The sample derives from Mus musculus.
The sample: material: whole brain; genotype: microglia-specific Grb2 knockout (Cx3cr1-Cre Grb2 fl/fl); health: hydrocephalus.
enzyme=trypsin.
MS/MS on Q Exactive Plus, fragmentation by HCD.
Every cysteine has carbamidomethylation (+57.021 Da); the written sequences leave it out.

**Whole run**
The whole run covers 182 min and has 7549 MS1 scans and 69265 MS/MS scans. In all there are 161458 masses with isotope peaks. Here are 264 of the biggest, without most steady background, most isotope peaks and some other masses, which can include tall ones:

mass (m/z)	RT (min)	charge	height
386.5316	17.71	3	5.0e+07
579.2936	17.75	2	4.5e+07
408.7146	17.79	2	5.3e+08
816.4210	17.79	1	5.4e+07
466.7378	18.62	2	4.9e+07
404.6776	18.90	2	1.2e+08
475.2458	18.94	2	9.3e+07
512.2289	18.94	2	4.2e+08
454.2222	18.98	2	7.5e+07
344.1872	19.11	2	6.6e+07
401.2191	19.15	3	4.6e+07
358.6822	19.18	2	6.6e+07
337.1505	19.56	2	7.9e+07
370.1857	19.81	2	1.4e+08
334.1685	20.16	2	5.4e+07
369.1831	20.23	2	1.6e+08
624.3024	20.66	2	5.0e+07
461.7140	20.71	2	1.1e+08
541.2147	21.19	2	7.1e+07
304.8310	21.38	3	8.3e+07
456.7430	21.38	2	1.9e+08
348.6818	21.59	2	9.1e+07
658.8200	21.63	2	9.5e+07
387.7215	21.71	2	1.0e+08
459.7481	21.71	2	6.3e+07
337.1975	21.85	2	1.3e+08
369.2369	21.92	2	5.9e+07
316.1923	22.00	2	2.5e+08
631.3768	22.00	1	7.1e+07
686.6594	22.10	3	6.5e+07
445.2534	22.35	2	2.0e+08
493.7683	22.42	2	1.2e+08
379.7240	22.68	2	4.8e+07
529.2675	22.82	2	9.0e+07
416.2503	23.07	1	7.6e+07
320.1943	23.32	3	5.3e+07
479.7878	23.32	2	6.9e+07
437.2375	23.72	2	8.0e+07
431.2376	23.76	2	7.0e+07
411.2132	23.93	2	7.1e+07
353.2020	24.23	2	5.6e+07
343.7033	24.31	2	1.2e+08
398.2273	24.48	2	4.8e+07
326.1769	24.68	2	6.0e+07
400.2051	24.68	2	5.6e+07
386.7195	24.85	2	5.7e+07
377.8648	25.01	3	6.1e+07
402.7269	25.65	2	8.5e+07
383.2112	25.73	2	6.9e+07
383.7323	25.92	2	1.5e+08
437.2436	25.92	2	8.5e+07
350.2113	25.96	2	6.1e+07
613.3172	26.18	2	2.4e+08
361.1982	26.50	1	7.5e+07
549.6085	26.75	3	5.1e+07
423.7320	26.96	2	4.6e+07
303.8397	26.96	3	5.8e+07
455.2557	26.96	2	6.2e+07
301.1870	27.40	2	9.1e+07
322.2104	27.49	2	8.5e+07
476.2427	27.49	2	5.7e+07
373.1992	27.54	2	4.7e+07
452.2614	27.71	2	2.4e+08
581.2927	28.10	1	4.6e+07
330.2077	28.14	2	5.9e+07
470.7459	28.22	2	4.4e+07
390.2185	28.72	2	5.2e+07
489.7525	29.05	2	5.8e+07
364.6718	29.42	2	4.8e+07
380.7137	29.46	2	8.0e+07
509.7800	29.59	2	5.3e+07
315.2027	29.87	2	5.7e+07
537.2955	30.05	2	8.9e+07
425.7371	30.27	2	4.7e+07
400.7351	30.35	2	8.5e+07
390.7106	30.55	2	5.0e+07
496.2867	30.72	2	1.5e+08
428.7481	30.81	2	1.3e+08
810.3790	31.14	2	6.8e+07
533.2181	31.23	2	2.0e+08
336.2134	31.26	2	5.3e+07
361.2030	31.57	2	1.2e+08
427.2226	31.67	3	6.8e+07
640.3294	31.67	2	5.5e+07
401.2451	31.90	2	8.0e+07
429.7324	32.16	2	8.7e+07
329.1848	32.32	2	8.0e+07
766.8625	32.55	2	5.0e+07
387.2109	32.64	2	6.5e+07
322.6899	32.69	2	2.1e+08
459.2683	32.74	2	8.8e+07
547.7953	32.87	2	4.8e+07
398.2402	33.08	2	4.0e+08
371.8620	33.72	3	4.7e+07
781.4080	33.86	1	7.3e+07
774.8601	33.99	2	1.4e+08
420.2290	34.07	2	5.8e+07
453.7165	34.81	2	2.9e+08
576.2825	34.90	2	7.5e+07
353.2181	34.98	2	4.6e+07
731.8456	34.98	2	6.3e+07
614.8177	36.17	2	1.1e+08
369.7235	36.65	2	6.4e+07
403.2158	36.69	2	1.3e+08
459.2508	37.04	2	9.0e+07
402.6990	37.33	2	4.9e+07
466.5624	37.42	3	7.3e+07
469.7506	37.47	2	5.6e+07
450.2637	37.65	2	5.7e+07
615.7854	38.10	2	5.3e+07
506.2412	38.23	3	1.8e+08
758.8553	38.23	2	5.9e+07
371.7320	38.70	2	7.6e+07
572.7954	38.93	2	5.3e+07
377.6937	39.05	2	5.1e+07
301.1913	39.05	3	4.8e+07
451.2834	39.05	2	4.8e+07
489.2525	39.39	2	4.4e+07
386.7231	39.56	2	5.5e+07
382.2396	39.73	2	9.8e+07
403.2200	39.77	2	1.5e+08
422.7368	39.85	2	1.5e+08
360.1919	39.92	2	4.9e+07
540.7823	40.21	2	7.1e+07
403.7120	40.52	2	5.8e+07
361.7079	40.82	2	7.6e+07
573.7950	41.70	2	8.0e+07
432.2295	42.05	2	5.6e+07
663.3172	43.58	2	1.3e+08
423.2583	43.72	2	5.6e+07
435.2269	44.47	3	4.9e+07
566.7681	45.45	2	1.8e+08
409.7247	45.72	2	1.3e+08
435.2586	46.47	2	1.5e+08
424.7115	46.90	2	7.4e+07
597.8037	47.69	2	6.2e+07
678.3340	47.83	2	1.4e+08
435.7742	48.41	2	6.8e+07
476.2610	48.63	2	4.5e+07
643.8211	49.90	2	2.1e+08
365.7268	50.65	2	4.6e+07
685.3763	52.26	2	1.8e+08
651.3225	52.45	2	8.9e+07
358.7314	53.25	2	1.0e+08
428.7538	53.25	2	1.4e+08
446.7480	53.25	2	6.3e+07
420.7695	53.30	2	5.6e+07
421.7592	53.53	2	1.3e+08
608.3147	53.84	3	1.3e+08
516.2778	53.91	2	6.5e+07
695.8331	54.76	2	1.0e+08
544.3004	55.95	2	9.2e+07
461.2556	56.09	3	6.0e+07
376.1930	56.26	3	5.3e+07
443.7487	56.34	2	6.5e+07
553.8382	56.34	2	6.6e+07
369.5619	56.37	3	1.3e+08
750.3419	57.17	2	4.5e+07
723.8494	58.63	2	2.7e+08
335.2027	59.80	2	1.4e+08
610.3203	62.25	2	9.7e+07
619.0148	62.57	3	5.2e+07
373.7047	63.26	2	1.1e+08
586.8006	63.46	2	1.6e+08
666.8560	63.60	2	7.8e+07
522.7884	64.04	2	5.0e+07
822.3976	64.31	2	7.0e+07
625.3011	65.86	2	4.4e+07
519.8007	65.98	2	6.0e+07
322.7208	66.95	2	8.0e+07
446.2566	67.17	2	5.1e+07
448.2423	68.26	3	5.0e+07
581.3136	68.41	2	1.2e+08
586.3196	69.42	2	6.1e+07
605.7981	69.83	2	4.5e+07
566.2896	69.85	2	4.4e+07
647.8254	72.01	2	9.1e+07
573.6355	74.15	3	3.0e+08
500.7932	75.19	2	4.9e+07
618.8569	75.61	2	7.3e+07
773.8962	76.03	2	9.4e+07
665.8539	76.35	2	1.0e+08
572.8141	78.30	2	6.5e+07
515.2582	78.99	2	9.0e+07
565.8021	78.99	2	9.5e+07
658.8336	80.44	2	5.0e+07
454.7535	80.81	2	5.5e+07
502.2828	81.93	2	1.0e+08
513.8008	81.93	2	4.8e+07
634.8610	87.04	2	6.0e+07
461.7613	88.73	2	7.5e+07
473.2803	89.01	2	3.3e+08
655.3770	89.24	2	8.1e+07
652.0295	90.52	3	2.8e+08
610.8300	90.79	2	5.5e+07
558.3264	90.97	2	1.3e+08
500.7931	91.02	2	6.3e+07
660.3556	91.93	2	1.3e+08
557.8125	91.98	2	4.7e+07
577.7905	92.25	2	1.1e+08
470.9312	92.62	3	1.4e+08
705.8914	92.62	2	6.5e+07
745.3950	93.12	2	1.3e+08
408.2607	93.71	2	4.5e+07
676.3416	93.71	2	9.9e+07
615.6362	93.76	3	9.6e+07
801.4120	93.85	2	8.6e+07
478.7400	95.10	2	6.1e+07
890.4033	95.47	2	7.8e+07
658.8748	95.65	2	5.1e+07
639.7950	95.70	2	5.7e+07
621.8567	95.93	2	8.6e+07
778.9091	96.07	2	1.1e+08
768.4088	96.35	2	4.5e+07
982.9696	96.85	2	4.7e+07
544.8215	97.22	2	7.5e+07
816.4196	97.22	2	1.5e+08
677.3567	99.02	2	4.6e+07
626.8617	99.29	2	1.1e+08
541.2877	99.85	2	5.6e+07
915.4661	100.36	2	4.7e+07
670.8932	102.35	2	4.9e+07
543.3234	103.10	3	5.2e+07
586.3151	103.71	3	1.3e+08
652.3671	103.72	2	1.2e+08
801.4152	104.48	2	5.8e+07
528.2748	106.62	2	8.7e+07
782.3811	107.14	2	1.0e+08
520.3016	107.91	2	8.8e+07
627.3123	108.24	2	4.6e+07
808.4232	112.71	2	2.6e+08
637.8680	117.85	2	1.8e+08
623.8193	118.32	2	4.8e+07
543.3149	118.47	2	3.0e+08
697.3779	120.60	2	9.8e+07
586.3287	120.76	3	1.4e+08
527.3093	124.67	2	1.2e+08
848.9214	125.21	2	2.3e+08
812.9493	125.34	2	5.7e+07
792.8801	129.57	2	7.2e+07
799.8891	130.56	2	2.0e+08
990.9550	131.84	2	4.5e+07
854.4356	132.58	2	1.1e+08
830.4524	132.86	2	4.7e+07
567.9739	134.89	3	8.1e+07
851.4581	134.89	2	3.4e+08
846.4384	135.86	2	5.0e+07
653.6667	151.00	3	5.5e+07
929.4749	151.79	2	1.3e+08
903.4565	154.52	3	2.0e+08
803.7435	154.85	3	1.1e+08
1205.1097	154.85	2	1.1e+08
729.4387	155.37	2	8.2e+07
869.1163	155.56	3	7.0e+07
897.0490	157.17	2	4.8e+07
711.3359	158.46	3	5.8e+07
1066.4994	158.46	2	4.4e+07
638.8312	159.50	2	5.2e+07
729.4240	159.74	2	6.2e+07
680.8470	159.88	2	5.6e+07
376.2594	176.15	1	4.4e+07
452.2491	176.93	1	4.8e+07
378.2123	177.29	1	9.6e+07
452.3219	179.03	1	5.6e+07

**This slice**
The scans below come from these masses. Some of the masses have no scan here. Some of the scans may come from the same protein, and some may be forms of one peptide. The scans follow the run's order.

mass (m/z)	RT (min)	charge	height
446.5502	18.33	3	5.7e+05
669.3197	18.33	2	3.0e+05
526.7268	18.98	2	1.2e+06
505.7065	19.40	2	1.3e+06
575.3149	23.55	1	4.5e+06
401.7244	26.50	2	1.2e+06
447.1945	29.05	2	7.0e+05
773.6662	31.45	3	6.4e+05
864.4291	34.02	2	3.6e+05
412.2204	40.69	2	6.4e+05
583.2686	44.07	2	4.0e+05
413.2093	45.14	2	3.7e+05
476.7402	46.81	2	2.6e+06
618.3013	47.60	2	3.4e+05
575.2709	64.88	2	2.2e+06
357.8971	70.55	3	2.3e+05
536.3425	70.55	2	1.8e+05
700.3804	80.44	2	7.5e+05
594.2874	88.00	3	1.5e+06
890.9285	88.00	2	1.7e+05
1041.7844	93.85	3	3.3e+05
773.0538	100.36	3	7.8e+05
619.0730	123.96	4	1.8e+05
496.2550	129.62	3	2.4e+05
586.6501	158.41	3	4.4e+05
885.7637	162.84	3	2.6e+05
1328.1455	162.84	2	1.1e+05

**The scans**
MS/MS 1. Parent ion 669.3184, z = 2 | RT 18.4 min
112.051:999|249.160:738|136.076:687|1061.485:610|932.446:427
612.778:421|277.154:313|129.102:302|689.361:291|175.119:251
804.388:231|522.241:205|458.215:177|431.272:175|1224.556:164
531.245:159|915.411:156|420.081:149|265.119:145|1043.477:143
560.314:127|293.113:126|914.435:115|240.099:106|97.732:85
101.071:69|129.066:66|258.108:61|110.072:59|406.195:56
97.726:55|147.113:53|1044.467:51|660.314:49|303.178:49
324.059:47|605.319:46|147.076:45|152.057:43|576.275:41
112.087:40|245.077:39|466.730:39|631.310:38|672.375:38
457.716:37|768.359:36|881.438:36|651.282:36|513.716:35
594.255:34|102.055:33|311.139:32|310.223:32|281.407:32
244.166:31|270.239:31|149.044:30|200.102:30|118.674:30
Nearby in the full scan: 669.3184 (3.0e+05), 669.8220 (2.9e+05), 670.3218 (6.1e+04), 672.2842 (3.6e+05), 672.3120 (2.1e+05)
Interpreted peaks: 175.12 -> y1 +R, 303.18 -> y2 +Q, 431.27 -> y3 +K, 560.31 -> y4 +E, 689.36 -> y5 +E, 804.39 -> y6 +D, 932.45 -> y7 +Q, 466.73 -> y7 2+, 1061.49 -> y8 +E, 531.25 -> y8 2+, 1224.56 -> y9 +Y, 612.78 -> y9 2+, 277.15 -> b2 +IY, 406.20 -> b3 +E, 914.44 -> y7-H2O, 915.41 -> y7-NH3, 457.72 -> y7-H2O 2+, 458.22 -> y7-NH3 2+, 1043.48 -> y8-H2O, 1044.47 -> y8-NH3, 522.24 -> y8-H2O 2+, 249.16 -> a2, 660.31 -> parent-H2O 2+, 240.10 -> internal EQ-H2O, 245.08 -> internal DE, 258.11 -> internal EQ, 265.12 -> internal YE-CO, 293.11 -> internal YE, 101.07 -> Imm-Q, 102.06 -> Imm-E, 112.09 -> Imm-R-NH3, 136.08 -> Imm-Y
ID: IYEQDEEKQR
ID confidence: almost certain

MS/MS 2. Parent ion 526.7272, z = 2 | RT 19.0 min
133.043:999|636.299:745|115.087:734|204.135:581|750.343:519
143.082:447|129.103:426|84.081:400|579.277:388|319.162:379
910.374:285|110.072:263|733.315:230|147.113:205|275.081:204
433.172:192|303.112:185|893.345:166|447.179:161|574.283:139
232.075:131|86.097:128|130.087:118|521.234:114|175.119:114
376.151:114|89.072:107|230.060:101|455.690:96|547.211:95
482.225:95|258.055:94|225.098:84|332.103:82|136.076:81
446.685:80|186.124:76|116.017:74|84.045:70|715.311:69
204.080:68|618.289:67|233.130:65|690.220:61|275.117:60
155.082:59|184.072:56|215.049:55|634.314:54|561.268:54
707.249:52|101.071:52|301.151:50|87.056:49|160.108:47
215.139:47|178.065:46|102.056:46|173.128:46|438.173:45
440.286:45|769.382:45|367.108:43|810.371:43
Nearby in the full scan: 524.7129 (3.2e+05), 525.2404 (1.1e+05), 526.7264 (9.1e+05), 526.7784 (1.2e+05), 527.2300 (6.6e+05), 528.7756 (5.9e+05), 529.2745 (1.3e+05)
Interpreted peaks: 147.11 -> y1 +K, 204.14 -> y2 +G, 319.16 -> y3 +D, 482.23 -> y4 +Y, 579.28 -> y5 +P, 636.30 -> y6 +G, 750.34 -> y7 +N, 910.37 -> y8 +C, 455.69 -> y8 2+, 143.08 -> b2 +AA, 303.11 -> b3 +C, 129.10 -> y1-H2O, 130.09 -> y1-NH3, 186.12 -> y2-H2O, 301.15 -> y3-H2O, 561.27 -> y5-H2O, 618.29 -> y6-H2O, 733.32 -> y7-NH3, 893.35 -> y8-NH3, 446.69 -> y8-H2O 2+, 447.18 -> y8-NH3 2+, 115.09 -> a2, 275.12 -> a3, 155.08 -> internal GP, 204.08 -> internal AC-CO, 232.08 -> internal AC, 275.08 -> internal CN, 332.10 -> internal CNG, 376.15 -> internal PYD, 433.17 -> internal GPYD, 84.08 -> Imm-K-NH3, 87.06 -> Imm-N, 133.04 -> Imm-C(cam), 136.08 -> Imm-Y
ID: AACNGPYDGK
ID confidence: almost certain

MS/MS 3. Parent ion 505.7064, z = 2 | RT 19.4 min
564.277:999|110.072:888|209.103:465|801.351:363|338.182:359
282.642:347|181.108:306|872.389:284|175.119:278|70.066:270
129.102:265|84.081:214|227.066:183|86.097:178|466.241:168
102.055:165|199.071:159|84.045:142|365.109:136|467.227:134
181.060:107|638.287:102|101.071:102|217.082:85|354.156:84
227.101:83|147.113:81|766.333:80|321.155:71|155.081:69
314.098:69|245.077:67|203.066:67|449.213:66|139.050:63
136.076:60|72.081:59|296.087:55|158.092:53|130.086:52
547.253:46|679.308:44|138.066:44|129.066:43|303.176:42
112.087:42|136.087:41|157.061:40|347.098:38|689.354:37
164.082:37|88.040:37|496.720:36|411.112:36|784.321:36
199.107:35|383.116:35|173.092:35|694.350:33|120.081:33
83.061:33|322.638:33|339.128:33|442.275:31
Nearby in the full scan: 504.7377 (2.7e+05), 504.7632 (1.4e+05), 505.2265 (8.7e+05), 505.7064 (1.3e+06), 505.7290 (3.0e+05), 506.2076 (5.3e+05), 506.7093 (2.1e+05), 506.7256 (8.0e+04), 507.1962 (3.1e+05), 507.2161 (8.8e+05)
Interpreted peaks: 175.12 -> y1 +R, 338.18 -> y2 +Y, 467.23 -> y3 +E, 564.28 -> y4 +P, 282.64 -> y4 2+, 679.31 -> y5 +D, 766.33 -> y6 +S, 245.08 -> b2 +ED, 158.09 -> y1-NH3, 321.16 -> y2-NH3, 449.21 -> y3-H2O, 547.25 -> y4-NH3, 227.07 -> b2-H2O, 314.10 -> b3-H2O, 102.06 -> a1, 217.08 -> a2, 70.07 -> Imm-P, 84.05 -> Imm-E-H2O, 88.04 -> Imm-D, 112.09 -> Imm-R-NH3, 136.08 -> Imm-Y
ID: EDSDPEYR
ID confidence: almost certain
Likely co-fragmented peptide: HAYGDQYR [z=2] - 209.10 -> b2, 466.24 -> y3, 638.29 -> y5, 801.35 -> y6, 872.39 -> y7

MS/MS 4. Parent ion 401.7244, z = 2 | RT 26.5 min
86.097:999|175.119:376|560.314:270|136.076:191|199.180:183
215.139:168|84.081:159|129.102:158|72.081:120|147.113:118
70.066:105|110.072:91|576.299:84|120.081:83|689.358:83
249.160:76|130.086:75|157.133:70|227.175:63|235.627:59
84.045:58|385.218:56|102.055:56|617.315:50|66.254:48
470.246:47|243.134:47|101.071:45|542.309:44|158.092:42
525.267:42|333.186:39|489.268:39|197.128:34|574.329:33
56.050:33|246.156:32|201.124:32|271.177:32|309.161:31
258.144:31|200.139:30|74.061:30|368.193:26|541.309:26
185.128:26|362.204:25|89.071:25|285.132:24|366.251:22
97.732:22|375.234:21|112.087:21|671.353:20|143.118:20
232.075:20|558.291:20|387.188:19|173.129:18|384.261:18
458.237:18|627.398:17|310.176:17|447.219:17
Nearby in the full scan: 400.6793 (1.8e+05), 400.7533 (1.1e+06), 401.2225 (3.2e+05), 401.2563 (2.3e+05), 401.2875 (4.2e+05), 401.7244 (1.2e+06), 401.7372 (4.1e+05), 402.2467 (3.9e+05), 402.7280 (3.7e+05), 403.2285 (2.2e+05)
Interpreted peaks: 175.12 -> y1 +R, 375.23 -> y3 +SL, 560.31 -> y6 +GGA, 689.36 -> y7 +E, 243.13 -> b2 +LE, 158.09 -> y1-NH3, 271.18 -> y2-NH3, 542.31 -> y6-H2O, 671.35 -> y7-H2O, 215.14 -> a2, 173.13 -> internal SL-CO, 201.12 -> internal SL, 84.05 -> Imm-E-H2O, 86.10 -> Imm-L/I, 102.06 -> Imm-E, 112.09 -> Imm-R-NH3
ID: LEGGASLR
ID confidence: highly likely

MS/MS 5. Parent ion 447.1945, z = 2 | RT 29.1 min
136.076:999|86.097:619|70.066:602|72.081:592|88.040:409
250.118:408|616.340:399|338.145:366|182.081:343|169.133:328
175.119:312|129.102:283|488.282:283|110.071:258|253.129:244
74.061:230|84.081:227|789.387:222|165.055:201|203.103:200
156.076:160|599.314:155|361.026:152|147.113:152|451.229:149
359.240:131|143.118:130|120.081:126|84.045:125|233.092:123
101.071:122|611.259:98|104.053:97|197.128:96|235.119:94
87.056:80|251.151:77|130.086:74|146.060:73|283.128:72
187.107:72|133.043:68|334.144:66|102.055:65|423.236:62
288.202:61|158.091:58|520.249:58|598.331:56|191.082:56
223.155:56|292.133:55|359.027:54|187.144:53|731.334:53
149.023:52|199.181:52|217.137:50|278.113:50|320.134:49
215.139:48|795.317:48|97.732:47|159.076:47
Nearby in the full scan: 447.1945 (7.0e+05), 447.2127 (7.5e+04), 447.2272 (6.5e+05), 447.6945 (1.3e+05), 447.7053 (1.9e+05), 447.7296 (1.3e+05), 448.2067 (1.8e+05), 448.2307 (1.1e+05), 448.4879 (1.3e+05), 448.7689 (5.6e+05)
Interpreted peaks: 182.08 -> y1 +Y, 283.13 -> y2 +T, 338.15 -> b3 +AEH, 451.23 -> b4 +I, 611.26 -> b5 +C, 320.13 -> b3-H2O, 423.24 -> a4, 74.06 -> Imm-T, 84.05 -> Imm-E-H2O, 86.10 -> Imm-L/I, 102.06 -> Imm-E, 110.07 -> Imm-H, 133.04 -> Imm-C(cam), 136.08 -> Imm-Y
ID: AEHICTY
ID confidence: about even

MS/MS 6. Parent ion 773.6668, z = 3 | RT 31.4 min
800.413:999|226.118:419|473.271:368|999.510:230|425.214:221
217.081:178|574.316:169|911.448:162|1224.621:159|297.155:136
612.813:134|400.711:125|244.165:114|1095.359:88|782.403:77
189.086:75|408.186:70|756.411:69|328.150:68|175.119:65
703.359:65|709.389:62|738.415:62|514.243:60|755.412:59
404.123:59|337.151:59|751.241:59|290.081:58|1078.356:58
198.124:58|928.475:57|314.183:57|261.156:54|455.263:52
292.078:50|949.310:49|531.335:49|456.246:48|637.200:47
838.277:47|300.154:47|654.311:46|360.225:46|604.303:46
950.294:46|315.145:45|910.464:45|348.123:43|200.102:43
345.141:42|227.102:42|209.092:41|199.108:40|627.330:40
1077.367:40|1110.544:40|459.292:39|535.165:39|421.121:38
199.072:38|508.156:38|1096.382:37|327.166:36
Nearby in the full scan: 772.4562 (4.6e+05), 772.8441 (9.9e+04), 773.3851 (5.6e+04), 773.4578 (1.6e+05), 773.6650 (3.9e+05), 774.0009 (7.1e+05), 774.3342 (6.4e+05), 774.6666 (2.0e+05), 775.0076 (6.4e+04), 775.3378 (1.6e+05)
Interpreted peaks: 473.27 -> y4, 574.32 -> y5 +T, 703.36 -> y6 +E, 800.41 -> y7 +P, 400.71 -> y7 2+, 928.48 -> y8 +Q, 999.51 -> y9 +A, 1224.62 -> y11 +PQ, 612.81 -> y11 2+, 217.08 -> b2 +SE, 348.12 -> b3 +M, 508.16 -> b4 +C, 637.20 -> b5 +E, 751.24 -> b6 +N, 838.28 -> b7 +S, 1095.36 -> b9 +EQ, 455.26 -> y4-H2O, 456.25 -> y4-NH3, 782.40 -> y7-H2O, 910.46 -> y8-H2O, 911.45 -> y8-NH3, 1110.54 -> y10-NH3, 604.30 -> y11-NH3 2+, 199.07 -> b2-H2O, 949.31 -> b8-H2O, 950.29 -> b8-NH3, 1077.37 -> b9-H2O, 1078.36 -> b9-NH3, 189.09 -> a2, 198.12 -> internal QP-CO, 199.11 -> internal TP, 200.10 -> internal QA, 209.09 -> internal PE-H2O, 226.12 -> internal QP, 227.10 -> internal PE, 290.08 -> internal CE, 292.08 -> internal MC, 297.16 -> internal PQA, 300.15 -> internal TPT, 327.17 -> internal PTQ, 328.15 -> internal PET, 345.14 -> internal SEQ, 404.12 -> internal CEN, 421.12 -> internal EMC, 425.21 -> internal QPQA, 535.17 -> internal MCEN, 654.31 -> internal PETPTQ
ID: SEMCENSEQPQAQPETPTQK
ID confidence: almost certain

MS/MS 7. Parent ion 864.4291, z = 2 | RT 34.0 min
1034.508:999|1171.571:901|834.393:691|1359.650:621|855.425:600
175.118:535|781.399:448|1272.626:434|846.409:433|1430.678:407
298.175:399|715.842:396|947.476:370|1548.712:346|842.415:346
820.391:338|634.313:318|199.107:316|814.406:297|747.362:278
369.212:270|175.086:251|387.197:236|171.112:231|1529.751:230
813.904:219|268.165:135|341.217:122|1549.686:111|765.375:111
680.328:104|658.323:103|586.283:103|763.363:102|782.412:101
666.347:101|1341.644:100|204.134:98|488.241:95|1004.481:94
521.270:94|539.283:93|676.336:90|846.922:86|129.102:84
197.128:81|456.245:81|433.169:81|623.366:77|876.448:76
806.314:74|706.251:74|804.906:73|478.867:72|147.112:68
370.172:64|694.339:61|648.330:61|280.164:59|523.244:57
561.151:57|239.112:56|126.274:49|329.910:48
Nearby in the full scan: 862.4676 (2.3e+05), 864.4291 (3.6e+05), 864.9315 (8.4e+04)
Interpreted peaks: 175.12 -> y1 +R, 387.20 -> y3 +PD, 488.24 -> y4 +T, 747.36 -> y7 +SAT, 834.39 -> y8 +S, 947.48 -> y9 +I, 1034.51 -> y10 +S, 1171.57 -> y11 +H, 586.28 -> y11 2+, 1272.63 -> y12 +T, 1359.65 -> y13 +S, 680.33 -> y13 2+, 1430.68 -> y14 +A, 715.84 -> y14 2+, 1529.75 -> y15 +V, 765.38 -> y15 2+, 813.90 -> y16 2+ +P, 199.11 -> b2 +TP, 298.18 -> b3 +V, 369.21 -> b4 +A, 456.25 -> b5 +S, 694.34 -> b7 +TH, 1341.64 -> b14, 370.17 -> y3-NH3, 804.91 -> y16-H2O 2+, 280.16 -> b3-H2O, 539.28 -> b6-H2O, 676.34 -> b7-H2O, 763.36 -> b8-H2O, 876.45 -> b9-H2O, 171.11 -> a2, 341.22 -> a4, 855.43 -> parent-H2O 2+, 197.13 -> internal PV, 239.11 -> internal TH, 268.17 -> internal PVA, 814.41 -> y16 2+ M+1
ID: TPVASTHSISSATTPDR
ID confidence: almost certain

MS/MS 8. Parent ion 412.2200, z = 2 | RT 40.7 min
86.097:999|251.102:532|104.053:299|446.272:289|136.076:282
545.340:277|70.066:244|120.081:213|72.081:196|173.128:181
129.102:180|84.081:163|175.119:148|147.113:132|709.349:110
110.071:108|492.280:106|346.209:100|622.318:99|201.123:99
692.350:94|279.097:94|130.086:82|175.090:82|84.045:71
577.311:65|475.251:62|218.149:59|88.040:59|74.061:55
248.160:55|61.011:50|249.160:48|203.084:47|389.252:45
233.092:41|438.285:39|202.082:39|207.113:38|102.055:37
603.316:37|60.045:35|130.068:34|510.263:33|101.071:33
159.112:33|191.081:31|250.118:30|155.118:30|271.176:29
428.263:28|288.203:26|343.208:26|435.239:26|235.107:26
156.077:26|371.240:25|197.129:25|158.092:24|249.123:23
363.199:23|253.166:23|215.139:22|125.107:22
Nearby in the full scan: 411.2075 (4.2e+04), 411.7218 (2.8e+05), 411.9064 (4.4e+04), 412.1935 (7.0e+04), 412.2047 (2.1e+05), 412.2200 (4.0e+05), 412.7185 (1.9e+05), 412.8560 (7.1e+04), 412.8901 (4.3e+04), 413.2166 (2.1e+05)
Interpreted peaks: 175.12 -> y1 +R, 288.20 -> y2 +L, 389.25 -> y3 +T, 446.27 -> y4 +G, 545.34 -> y5 +V, 279.10 -> b2 +DY, 158.09 -> y1-NH3, 271.18 -> y2-NH3, 371.24 -> y3-H2O, 428.26 -> y4-H2O, 88.04 -> a1, 251.10 -> a2, 197.13 -> internal TL-H2O, 215.14 -> internal TL, 72.08 -> Imm-V, 74.06 -> Imm-T, 86.10 -> Imm-L/I, 136.08 -> Imm-Y
ID: DYVGTLR
ID confidence: almost certain

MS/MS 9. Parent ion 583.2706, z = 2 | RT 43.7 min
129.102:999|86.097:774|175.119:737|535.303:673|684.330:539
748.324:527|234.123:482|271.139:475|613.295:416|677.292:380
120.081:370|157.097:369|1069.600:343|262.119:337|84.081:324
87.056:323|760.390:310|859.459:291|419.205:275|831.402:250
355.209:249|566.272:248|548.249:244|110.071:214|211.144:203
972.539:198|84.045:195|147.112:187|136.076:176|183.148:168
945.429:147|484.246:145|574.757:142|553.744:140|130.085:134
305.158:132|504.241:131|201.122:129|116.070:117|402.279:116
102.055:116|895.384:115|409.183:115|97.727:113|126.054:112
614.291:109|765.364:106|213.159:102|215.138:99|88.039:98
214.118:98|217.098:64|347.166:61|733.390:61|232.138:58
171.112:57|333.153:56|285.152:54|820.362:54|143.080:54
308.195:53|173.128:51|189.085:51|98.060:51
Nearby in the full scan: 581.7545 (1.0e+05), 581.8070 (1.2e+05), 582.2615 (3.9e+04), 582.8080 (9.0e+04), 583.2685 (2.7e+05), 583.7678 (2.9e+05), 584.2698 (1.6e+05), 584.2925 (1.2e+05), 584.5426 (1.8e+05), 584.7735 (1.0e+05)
Interpreted peaks: 175.12 -> y1 +R, 419.21 -> y3 +PM(+15.99), 548.25 -> y4 +E, 677.29 -> y5 +E, 748.32 -> y6 +A, 895.38 -> y7 +F, 157.10 -> b2 +GV, 271.14 -> b3 +N, 355.21 -> y3-CH4SO, 484.25 -> y4-CH4SO, 613.30 -> y5-CH4SO, 684.33 -> y6-CH4SO, 831.40 -> y7-CH4SO, 129.10 -> a2, 574.76 -> parent-NH3 2+, 333.15 -> internal NFA, 84.05 -> Imm-E-H2O, 87.06 -> Imm-N, 102.06 -> Imm-E, 120.08 -> Imm-F
ID: GVNFAEEPM(+15.99)R
ID confidence: almost certain

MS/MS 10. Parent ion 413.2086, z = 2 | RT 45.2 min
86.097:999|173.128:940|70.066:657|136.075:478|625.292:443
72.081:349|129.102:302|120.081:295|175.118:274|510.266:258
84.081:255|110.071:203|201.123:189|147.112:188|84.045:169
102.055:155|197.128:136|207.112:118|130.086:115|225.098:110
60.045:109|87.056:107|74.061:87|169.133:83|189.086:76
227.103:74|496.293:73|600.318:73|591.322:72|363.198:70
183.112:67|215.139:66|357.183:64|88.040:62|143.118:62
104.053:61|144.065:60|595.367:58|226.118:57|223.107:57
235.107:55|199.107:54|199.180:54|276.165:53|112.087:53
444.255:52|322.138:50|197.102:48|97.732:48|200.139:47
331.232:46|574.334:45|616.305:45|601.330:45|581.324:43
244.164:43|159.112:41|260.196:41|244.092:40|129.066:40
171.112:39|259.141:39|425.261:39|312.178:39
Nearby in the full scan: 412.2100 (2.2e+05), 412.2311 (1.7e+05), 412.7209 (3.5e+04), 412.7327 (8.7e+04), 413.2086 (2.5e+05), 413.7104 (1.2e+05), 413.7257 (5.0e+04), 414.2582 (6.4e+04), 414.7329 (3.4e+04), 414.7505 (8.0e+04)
Interpreted peaks: 175.12 -> y1 +R, 276.17 -> y2 +T, 363.20 -> y3 +S, 510.27 -> y4 +F, 625.29 -> y5 +D, 201.12 -> b2 +SL, 259.14 -> y2-NH3, 183.11 -> b2-H2O, 60.05 -> a1, 173.13 -> a2, 189.09 -> internal ST, 207.11 -> internal FS-CO, 235.11 -> internal FS, 74.06 -> Imm-T, 86.10 -> Imm-L/I, 88.04 -> Imm-D, 112.09 -> Imm-R-NH3, 120.08 -> Imm-F
ID: SLDFSTR
ID confidence: almost certain

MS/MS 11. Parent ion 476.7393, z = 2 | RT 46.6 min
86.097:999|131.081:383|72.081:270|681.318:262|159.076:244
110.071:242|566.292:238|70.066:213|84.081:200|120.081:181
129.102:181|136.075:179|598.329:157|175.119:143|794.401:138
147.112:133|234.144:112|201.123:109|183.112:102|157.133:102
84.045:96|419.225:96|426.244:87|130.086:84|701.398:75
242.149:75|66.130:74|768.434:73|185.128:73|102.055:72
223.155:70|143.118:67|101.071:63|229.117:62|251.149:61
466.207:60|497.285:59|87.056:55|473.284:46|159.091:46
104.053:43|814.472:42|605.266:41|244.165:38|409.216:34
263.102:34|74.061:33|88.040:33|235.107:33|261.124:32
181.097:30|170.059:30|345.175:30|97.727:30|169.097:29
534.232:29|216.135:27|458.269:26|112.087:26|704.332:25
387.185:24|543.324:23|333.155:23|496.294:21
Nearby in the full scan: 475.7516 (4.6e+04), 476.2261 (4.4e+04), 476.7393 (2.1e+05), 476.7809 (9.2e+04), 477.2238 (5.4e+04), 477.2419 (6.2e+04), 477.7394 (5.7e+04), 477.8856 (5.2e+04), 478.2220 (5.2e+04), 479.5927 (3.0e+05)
Interpreted peaks: 147.11 -> y1 +K, 234.14 -> y2 +S, 419.23 -> y4 +GQ, 566.29 -> y5 +F, 681.32 -> y6 +D, 794.40 -> y7 +L, 159.08 -> b2 +SA, 387.19 -> b4 +LD, 129.10 -> y1-H2O, 130.09 -> y1-NH3, 216.14 -> y2-H2O, 345.18 -> y3-NH3, 131.08 -> a2, 244.17 -> a3, 157.13 -> internal AL-CO, 185.13 -> internal AL, 201.12 -> internal LD-CO, 229.12 -> internal LD, 235.11 -> internal DF-CO, 263.10 -> internal DF, 333.16 -> internal FGQ, 84.05 -> Imm-Q-NH3, 84.08 -> Imm-K-NH3, 86.10 -> Imm-L/I, 88.04 -> Imm-D, 101.07 -> Imm-Q, 120.08 -> Imm-F
ID: SALDFGQSK
ID confidence: almost certain

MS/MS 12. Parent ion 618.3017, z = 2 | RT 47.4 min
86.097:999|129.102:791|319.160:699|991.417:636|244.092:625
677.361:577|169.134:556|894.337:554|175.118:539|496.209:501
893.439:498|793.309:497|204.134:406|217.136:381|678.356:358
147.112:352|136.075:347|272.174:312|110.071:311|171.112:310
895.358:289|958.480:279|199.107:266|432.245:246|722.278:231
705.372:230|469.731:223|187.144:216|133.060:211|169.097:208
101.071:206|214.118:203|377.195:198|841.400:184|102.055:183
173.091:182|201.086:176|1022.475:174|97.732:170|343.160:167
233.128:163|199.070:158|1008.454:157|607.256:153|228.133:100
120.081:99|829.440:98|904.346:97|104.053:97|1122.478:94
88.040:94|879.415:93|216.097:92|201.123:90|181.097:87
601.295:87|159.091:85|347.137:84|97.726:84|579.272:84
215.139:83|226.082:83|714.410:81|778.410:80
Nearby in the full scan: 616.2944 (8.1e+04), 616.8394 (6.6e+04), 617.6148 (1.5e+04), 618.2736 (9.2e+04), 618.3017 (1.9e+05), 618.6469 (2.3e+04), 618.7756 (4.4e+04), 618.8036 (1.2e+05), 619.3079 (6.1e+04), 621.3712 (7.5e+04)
Interpreted peaks: 175.12 -> y1 +R, 677.36 -> y5, 778.41 -> y6 +T, 893.44 -> y7 +D, 1022.48 -> y8 +E, 214.12 -> b2 +VN, 343.16 -> b3 +E, 714.41 -> y6-CH4SO, 829.44 -> y7-CH4SO, 958.48 -> y8-CH4SO, 86.10 -> Imm-L/I, 88.04 -> Imm-D, 102.06 -> Imm-E, 104.05 -> Imm-M
ID: VNEDTM(+15.99)ELIR
ID confidence: almost certain

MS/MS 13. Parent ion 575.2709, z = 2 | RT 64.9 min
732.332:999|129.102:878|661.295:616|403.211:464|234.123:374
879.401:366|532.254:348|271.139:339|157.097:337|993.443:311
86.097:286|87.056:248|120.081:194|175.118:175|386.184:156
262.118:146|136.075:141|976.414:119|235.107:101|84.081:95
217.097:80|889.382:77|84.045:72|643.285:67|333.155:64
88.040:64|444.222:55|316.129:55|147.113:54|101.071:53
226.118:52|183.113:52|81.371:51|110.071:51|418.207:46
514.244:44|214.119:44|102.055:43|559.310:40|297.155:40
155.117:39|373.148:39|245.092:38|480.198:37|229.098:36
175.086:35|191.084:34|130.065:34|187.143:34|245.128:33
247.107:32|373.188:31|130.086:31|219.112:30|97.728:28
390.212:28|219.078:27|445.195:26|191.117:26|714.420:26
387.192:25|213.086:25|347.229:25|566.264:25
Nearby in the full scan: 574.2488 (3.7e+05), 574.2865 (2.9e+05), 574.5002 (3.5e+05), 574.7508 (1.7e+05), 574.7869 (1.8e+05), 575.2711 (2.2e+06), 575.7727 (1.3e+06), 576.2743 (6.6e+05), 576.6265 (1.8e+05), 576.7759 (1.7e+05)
Relative to scan 9, the neutral mass is about 16.00 Da lighter. The peaks in common include scan 9's b2, b3 and y1. Shifted by that mass: scan 9's y3 to 403.21, y4 to 532.25, y5 to 661.30, y6 to 732.33, y7 to 879.40.
Interpreted peaks: 175.12 -> y1 +R, 403.21 -> y3 +PM, 532.25 -> y4 +E, 661.30 -> y5 +E, 732.33 -> y6 +A, 879.40 -> y7 +F, 993.44 -> y8 +N, 157.10 -> b2 +GV, 271.14 -> b3 +N, 418.21 -> b4 +F, 386.18 -> y3-NH3, 514.24 -> y4-H2O, 643.29 -> y5-H2O, 976.41 -> y8-NH3, 129.10 -> a2, 390.21 -> a4, 566.26 -> parent-H2O 2+, 191.12 -> internal FA-CO, 214.12 -> internal VN, 219.11 -> internal FA, 229.10 -> internal PM, 234.12 -> internal NF-CO, 262.12 -> internal NF, 333.16 -> internal NFA, 84.05 -> Imm-E-H2O, 87.06 -> Imm-N, 102.06 -> Imm-E, 120.08 -> Imm-F
ID: GVNFAEEPMR
ID confidence: almost certain

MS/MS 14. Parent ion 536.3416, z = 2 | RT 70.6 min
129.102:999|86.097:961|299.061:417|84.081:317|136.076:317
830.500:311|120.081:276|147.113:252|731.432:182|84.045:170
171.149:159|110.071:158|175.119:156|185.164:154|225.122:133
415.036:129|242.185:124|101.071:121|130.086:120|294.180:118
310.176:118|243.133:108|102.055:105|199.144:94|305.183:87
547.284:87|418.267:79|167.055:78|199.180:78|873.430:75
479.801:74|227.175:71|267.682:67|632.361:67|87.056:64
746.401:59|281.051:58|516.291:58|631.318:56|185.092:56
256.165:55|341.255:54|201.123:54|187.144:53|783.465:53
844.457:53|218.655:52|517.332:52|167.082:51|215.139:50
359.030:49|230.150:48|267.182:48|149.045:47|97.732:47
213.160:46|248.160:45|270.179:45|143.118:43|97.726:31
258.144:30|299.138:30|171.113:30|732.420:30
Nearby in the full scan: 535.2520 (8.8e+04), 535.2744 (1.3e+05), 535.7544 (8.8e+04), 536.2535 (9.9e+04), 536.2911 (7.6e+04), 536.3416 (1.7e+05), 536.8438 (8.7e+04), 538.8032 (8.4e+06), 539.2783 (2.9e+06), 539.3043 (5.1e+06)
Interpreted peaks: 147.11 -> y1 +K, 248.16 -> y2 +T, 305.18 -> y3 +G, 418.27 -> y4 +I, 517.33 -> y5 +V, 632.36 -> y6 +D, 731.43 -> y7 +V, 830.50 -> y8 +V, 479.80 -> y9 2+ +K, 242.19 -> b2 +LK, 341.26 -> b3 +V, 129.10 -> y1-H2O, 130.09 -> y1-NH3, 230.15 -> y2-H2O, 270.18 -> internal VIG, 84.08 -> Imm-K-NH3, 86.10 -> Imm-L/I
ID: LKVVDVIGTK
ID confidence: almost certain

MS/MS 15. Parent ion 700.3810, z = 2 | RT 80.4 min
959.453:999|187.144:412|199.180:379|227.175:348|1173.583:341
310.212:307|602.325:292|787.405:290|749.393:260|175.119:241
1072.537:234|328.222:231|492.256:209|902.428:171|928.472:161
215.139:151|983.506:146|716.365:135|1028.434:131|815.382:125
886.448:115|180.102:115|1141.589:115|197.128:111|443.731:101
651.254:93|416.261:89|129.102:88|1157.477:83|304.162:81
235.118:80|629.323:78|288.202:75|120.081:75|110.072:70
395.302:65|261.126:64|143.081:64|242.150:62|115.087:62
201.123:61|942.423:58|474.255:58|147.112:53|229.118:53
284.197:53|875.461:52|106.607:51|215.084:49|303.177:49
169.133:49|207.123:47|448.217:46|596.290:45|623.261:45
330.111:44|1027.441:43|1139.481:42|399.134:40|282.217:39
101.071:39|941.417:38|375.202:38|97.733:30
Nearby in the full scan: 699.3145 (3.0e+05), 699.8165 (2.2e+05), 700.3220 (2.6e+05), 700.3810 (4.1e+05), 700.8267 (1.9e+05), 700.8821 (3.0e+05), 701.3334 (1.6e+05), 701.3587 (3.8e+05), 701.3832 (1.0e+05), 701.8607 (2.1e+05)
Interpreted peaks: 175.12 -> y1 +R, 303.18 -> y2 +Q, 416.26 -> y3 +I, 602.33 -> y5 +GE, 716.37 -> y6 +N, 787.41 -> y7 +A, 902.43 -> y8 +D, 959.45 -> y9 +G, 1072.54 -> y10 +I, 1173.58 -> y11 +T, 227.18 -> b2 +LL, 328.22 -> b3 +T, 942.42 -> y9-NH3, 310.21 -> b3-H2O, 199.18 -> a2, 187.14 -> internal LT-CO, 197.13 -> internal LT-H2O, 215.14 -> internal LT, 242.15 -> internal IQ, 101.07 -> Imm-Q
ID: LLTIGDANGEIQR
ID confidence: almost certain

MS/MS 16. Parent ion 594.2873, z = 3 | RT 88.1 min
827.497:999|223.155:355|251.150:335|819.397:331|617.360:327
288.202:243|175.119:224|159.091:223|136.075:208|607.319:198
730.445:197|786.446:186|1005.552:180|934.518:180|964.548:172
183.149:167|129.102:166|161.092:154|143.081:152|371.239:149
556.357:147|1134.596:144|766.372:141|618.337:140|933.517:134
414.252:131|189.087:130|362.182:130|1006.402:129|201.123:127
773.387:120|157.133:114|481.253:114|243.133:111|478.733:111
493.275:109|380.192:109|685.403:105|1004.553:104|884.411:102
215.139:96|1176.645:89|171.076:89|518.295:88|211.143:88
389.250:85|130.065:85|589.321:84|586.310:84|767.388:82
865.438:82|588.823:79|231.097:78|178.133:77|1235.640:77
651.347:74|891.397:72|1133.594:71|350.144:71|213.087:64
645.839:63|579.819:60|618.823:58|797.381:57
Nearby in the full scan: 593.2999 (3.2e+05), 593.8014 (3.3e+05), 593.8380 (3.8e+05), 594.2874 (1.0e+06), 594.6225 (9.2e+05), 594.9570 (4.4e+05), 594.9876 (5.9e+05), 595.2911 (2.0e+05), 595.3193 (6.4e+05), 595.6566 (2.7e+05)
Interpreted peaks: 175.12 -> y1 +R, 371.24 -> y3 +PV, 556.36 -> y5 +GK, 685.40 -> y6 +E, 786.45 -> y7 +T, 933.52 -> y8 +F, 1004.55 -> y9 +A, 1133.59 -> y10 +E, 189.09 -> b2 +ST, 171.08 -> b2-H2O, 161.09 -> a2, 159.09 -> Imm-W
ID: STGDWTEAFTEGKPVR
ID confidence: almost certain

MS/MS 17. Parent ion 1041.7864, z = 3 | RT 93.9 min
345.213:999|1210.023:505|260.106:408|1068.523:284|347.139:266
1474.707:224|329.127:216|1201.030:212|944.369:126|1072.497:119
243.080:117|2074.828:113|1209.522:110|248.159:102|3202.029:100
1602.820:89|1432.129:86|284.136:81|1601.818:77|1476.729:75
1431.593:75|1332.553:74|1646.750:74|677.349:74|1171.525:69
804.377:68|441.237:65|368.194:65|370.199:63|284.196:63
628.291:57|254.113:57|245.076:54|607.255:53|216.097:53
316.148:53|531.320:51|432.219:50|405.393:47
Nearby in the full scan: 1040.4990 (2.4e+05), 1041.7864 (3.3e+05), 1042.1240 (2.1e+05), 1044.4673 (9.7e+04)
Interpreted peaks: 248.16 -> y2 +TK, 345.21 -> y3 +P, 531.32 -> y5 +SV, 1068.52 -> y9, 1474.71 -> y13, 1646.75 -> y15 +GD, 1209.52 -> y21 2+, 260.11 -> b2 +MQ, 347.14 -> b3 +S, 1201.03 -> y21-NH3 2+, 243.08 -> b2-NH3, 329.13 -> b3-H2O, 216.10 -> internal QS, 245.08 -> internal DE, 316.15 -> internal SLD, 1210.02 -> y21 2+ M+1
ID: MQSLDEPWTEEEGDGPDHPYYNSVPTK with an M+2 precursor
ID confidence: highly likely

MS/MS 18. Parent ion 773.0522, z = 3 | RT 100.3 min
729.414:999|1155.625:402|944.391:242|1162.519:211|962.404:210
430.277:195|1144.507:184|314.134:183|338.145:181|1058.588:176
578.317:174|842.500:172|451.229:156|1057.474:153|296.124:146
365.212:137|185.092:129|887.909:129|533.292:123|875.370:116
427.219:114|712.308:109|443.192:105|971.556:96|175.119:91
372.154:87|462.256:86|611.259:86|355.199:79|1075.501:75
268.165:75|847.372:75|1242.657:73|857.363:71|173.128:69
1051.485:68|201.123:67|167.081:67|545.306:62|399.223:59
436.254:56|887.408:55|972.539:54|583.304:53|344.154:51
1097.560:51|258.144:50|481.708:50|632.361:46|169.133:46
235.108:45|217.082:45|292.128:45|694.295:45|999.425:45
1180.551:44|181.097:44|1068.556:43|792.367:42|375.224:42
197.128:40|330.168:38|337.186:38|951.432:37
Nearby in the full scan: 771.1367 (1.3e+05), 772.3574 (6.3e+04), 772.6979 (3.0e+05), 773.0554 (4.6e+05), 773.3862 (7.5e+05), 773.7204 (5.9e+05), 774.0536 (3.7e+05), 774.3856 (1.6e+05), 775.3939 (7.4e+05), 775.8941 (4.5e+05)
Interpreted peaks: 375.22 -> y3 +VEK, 462.26 -> y4 +S, 533.29 -> y5 +A, 632.36 -> y6 +V, 729.41 -> y7 +P, 365.21 -> y7 2+, 842.50 -> y8 +L, 1155.63 -> y11 +PSE, 578.32 -> y11 2+, 1242.66 -> y12 +S, 338.15 -> b3 +AEH, 451.23 -> b4 +I, 611.26 -> b5 +C, 712.31 -> b6 +T, 875.37 -> b7 +Y, 962.40 -> b8 +S, 481.71 -> b8 2+, 1162.52 -> b10 +LS, 258.14 -> y2-H2O, 694.30 -> b6-H2O, 857.36 -> b7-H2O, 944.39 -> b8-H2O, 1057.47 -> b9-H2O, 1144.51 -> b10-H2O, 847.37 -> a7, 167.08 -> internal SP-H2O, 169.13 -> internal PV-CO, 173.13 -> internal SL-CO, 185.09 -> internal SP, 197.13 -> internal PV, 201.12 -> internal SL, 217.08 -> internal SE, 268.17 -> internal PVA, 296.12 -> internal PSE-H2O, 314.13 -> internal PSE, 330.17 -> internal SEL, 355.20 -> internal PVAS, 427.22 -> internal PSEL
ID: AEHICTYSLSPSELPVASVEK
ID confidence: almost certain

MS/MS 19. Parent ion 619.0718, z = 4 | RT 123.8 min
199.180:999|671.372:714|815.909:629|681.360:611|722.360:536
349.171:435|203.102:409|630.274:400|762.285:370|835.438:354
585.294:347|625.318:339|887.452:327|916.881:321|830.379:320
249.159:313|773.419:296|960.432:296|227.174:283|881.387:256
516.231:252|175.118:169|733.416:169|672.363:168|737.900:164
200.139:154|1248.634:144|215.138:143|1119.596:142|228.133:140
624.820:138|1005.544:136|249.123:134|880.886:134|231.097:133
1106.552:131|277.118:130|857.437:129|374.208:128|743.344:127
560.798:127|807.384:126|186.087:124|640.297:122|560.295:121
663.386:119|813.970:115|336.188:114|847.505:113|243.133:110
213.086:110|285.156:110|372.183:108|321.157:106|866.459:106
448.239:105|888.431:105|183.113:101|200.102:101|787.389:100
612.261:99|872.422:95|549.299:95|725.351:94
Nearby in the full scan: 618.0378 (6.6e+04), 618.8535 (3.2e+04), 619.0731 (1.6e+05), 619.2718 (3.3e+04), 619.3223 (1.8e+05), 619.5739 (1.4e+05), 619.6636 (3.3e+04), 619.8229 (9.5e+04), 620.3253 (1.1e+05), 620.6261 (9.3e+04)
Interpreted peaks: 349.17 -> y3 +SDK, 448.24 -> y4 +V, 585.29 -> y5 +H, 722.36 -> y6 +H, 835.44 -> y7 +I, 1005.54 -> y9 +GI, 1119.60 -> y10 +N, 560.30 -> y10 2+, 1248.63 -> y11 +E, 624.82 -> y11 2+, 681.36 -> y12 2+ +L, 737.90 -> y13 2+ +L, 773.42 -> y14 2+ +A, 231.10 -> b2 +TE, 516.23 -> b5 +EGV, 630.27 -> b6 +N, 743.34 -> b7 +L, 1106.55 -> b21 2+, 672.36 -> y12-H2O 2+, 857.44 -> y16-NH3 2+, 213.09 -> b2-H2O, 612.26 -> b6-H2O, 725.35 -> b7-H2O, 203.10 -> a2, 285.16 -> internal NLG, 560.80 -> y10 2+ M+1
ID: TEEGVNLGQALLENGIIHHVSDK
ID confidence: almost certain

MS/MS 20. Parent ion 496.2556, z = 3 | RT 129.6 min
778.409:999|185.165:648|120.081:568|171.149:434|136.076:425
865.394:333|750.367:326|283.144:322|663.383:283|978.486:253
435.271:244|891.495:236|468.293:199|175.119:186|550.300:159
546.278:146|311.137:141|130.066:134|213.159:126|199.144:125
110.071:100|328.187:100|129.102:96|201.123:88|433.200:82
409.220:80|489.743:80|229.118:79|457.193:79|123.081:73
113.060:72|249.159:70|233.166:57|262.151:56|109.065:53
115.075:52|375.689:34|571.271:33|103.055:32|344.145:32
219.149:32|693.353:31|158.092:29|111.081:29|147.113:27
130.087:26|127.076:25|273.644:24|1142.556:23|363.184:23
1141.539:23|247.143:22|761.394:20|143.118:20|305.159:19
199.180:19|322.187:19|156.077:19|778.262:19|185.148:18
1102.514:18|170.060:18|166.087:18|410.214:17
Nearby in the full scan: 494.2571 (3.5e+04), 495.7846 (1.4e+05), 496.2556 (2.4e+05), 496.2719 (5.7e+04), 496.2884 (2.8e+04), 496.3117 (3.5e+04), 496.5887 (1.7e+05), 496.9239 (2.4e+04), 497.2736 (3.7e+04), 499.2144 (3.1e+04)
Interpreted peaks: 175.12 -> y1 +R, 262.15 -> y2 +S, 409.22 -> y3 +F, 546.28 -> y4 +H, 273.64 -> y4 2+, 693.35 -> y5 +F, 750.37 -> y6 +G, 375.69 -> y6 2+, 865.39 -> y7 +D, 433.20 -> y7 2+, 978.49 -> y8 +L, 489.74 -> y8 2+, 1141.54 -> y9 +Y, 571.27 -> y9 2+, 199.14 -> b2 +VV, 158.09 -> y1-NH3, 171.15 -> a2, 201.12 -> internal LD-CO, 219.15 -> internal VF-CO, 229.12 -> internal LD, 247.14 -> internal VF, 283.14 -> internal FY-CO, 311.14 -> internal FY, 110.07 -> Imm-H, 120.08 -> Imm-F, 136.08 -> Imm-Y
ID: VVFYLDGFHFSR
ID confidence: almost certain
Likely co-fragmented peptide: VLDLDLFR [z=2] - 213.16 -> b2, 322.19 -> y2, 328.19 -> b3, 435.27 -> y3, 550.30 -> y4, 663.38 -> y5, 778.41 -> y6, 891.50 -> y7

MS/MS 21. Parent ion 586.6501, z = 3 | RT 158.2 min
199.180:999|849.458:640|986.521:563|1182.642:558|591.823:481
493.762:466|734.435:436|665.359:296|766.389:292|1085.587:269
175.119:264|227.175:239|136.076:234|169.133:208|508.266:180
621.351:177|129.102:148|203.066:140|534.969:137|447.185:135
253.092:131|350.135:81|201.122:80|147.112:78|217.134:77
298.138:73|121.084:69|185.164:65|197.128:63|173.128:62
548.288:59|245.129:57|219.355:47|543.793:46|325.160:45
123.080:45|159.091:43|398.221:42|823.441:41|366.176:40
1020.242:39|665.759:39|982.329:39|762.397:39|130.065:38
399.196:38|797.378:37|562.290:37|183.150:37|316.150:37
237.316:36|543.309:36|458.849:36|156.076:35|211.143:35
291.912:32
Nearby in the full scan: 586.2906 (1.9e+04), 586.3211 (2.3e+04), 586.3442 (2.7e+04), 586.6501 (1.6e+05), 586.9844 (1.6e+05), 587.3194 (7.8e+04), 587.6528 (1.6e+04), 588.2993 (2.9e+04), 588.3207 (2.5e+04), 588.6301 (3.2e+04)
Interpreted peaks: 175.12 -> y1 +R, 508.27 -> y3 +FW, 621.35 -> y4 +I, 734.44 -> y5 +L, 849.46 -> y6 +D, 986.52 -> y7 +H, 493.76 -> y7 2+, 1085.59 -> y8 +V, 1182.64 -> y9 +P, 591.82 -> y9 2+, 665.36 -> y10 2+ +F, 766.39 -> y12 2+ +SD, 227.18 -> b2 +LL, 199.18 -> a2, 169.13 -> internal PV-CO, 173.13 -> internal LS-CO, 197.13 -> internal PV, 201.12 -> internal LS, 203.07 -> internal SD, 217.13 -> internal FP-CO, 245.13 -> internal FP, 253.09 -> internal HD, 298.14 -> internal LSD-H2O, 316.15 -> internal LSD, 350.14 -> internal SDF, 366.18 -> internal HDL, 447.19 -> internal SDFP, 159.09 -> Imm-W
ID: LLSDFPVHDLIFWR
ID confidence: almost certain

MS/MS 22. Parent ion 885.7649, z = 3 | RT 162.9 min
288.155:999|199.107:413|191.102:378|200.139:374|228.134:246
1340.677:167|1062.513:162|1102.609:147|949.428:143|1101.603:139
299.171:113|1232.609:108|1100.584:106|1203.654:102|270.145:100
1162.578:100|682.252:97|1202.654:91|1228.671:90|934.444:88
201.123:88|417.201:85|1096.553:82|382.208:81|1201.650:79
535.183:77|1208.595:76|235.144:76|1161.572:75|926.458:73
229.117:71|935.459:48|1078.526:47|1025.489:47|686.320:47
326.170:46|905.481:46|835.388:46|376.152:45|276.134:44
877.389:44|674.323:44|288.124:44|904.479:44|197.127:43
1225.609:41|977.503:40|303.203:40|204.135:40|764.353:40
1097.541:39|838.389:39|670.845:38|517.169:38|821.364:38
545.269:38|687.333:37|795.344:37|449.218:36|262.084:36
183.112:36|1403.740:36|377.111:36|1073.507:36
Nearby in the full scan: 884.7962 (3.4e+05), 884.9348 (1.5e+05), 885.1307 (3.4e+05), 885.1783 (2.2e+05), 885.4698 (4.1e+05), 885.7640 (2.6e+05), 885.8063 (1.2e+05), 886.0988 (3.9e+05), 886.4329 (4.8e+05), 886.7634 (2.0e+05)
Interpreted peaks: 191.10 -> y2 +TA, 288.16 -> y3 +P, 417.20 -> y4 +E, 228.13 -> b2 +NI, 299.17 -> b3 +A, 821.36 -> b7, 949.43 -> b8 +Q, 1062.51 -> b9 +L, 1161.57 -> b10 +V, 1232.61 -> b11 +A, 270.15 -> y3-H2O, 382.21 -> b4-H2O, 545.27 -> b5-H2O, 674.32 -> b6-H2O, 200.14 -> a2, 199.11 -> internal PT, 201.12 -> internal DI-CO, 229.12 -> internal DI, 262.08 -> internal NM(+15.99), 326.17 -> internal VEP, 376.15 -> internal M(+15.99)DI, 377.11 -> internal NM(+15.99)D, 1162.58 -> b10 M+1
ID: NIATYEEQLVALFGTNM(+15.99)DIVEPTA
ID confidence: highly likely
Likely co-fragmented peptide: YVWAATAGGVFQSITPVEIDMIVGK [z=3] - 204.14 -> y2, 303.20 -> y3, 449.22 -> b3, 904.48 -> y8, 1201.65 -> y11

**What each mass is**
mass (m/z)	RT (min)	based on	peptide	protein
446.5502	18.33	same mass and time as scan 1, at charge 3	IYEQDEEKQR	Glod4
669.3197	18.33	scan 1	IYEQDEEKQR	Glod4
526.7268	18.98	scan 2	AACNGPYDGK	Glod4
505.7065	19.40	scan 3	EDSDPEYR	Wdr7
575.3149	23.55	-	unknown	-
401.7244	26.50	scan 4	LEGGASLR	Prex1
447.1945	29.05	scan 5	AEHICTY (only a guess)	Rtn3, if the peptide is right
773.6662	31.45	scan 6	SEMCENSEQPQAQPETPTQK	Rtn3
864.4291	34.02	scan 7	TPVASTHSISSATTPDR	Mark3
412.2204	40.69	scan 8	DYVGTLR	Prex1
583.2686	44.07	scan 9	GVNFAEEPM(+15.99)R	Prkar2b
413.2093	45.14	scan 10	SLDFSTR	Shc3
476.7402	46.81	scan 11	SALDFGQSK	Rtn3
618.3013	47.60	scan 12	VNEDTM(+15.99)ELIR	Slc27a4
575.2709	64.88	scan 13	GVNFAEEPMR	Prkar2b
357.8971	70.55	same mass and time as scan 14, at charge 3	LKVVDVIGTK	Prkar2b
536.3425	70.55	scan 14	LKVVDVIGTK	Prkar2b
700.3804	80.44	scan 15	LLTIGDANGEIQR	Carm1
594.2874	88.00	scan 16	STGDWTEAFTEGKPVR	Rtn3
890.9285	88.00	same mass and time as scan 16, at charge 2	STGDWTEAFTEGKPVR	Rtn3
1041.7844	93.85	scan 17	MQSLDEPWTEEEGDGPDHPYYNSVPTK with an M+2 precursor	Shc3
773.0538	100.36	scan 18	AEHICTYSLSPSELPVASVEK	Rtn3
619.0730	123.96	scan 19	TEEGVNLGQALLENGIIHHVSDK	Prex1
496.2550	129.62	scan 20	VVFYLDGFHFSR	Prex1
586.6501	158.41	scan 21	LLSDFPVHDLIFWR	Rtn3
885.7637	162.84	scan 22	NIATYEEQLVALFGTNM(+15.99)DIVEPTA	Prkar2b
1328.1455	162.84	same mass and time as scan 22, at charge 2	NIATYEEQLVALFGTNM(+15.99)DIVEPTA	Prkar2b

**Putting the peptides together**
- Scans 1 and 2: 2 peptides of Glyoxalase domain-containing protein 4 (Glod4, Q9CPV4). These scans cover residues 43-52 and 163-172 of its 298 residues.
- Scans 4, 8, 19 and 20: 4 peptides of Phosphatidylinositol 3,4,5-trisphosphate-dependent Rac exchanger 1 protein (Prex1, Q69ZK0). These scans cover residues 58-64, 455-477, 1430-1441 and 1446-1453 of its 1650 residues.
- Scans 6, 11, 16, 18 and 21: 5 peptides of Reticulon-3 (Rtn3, Q9ES97). These scans cover residues 199-228, 387-402, 509-528 and 770-783 of its 964 residues. Scan 5 may belong here too.
- Scans 9, 13, 14 and 22: 3 peptides of cAMP-dependent protein kinase type II-beta regulatory subunit (Prkar2b, P31324). These scans cover residues 73-82, 284-293 and 393-416 of its 416 residues.
- Scans 10 and 17: 2 peptides of SHC-transforming protein 3 (Shc3, Q61120). These scans cover residues 51-57 and 202-228 of its 474 residues.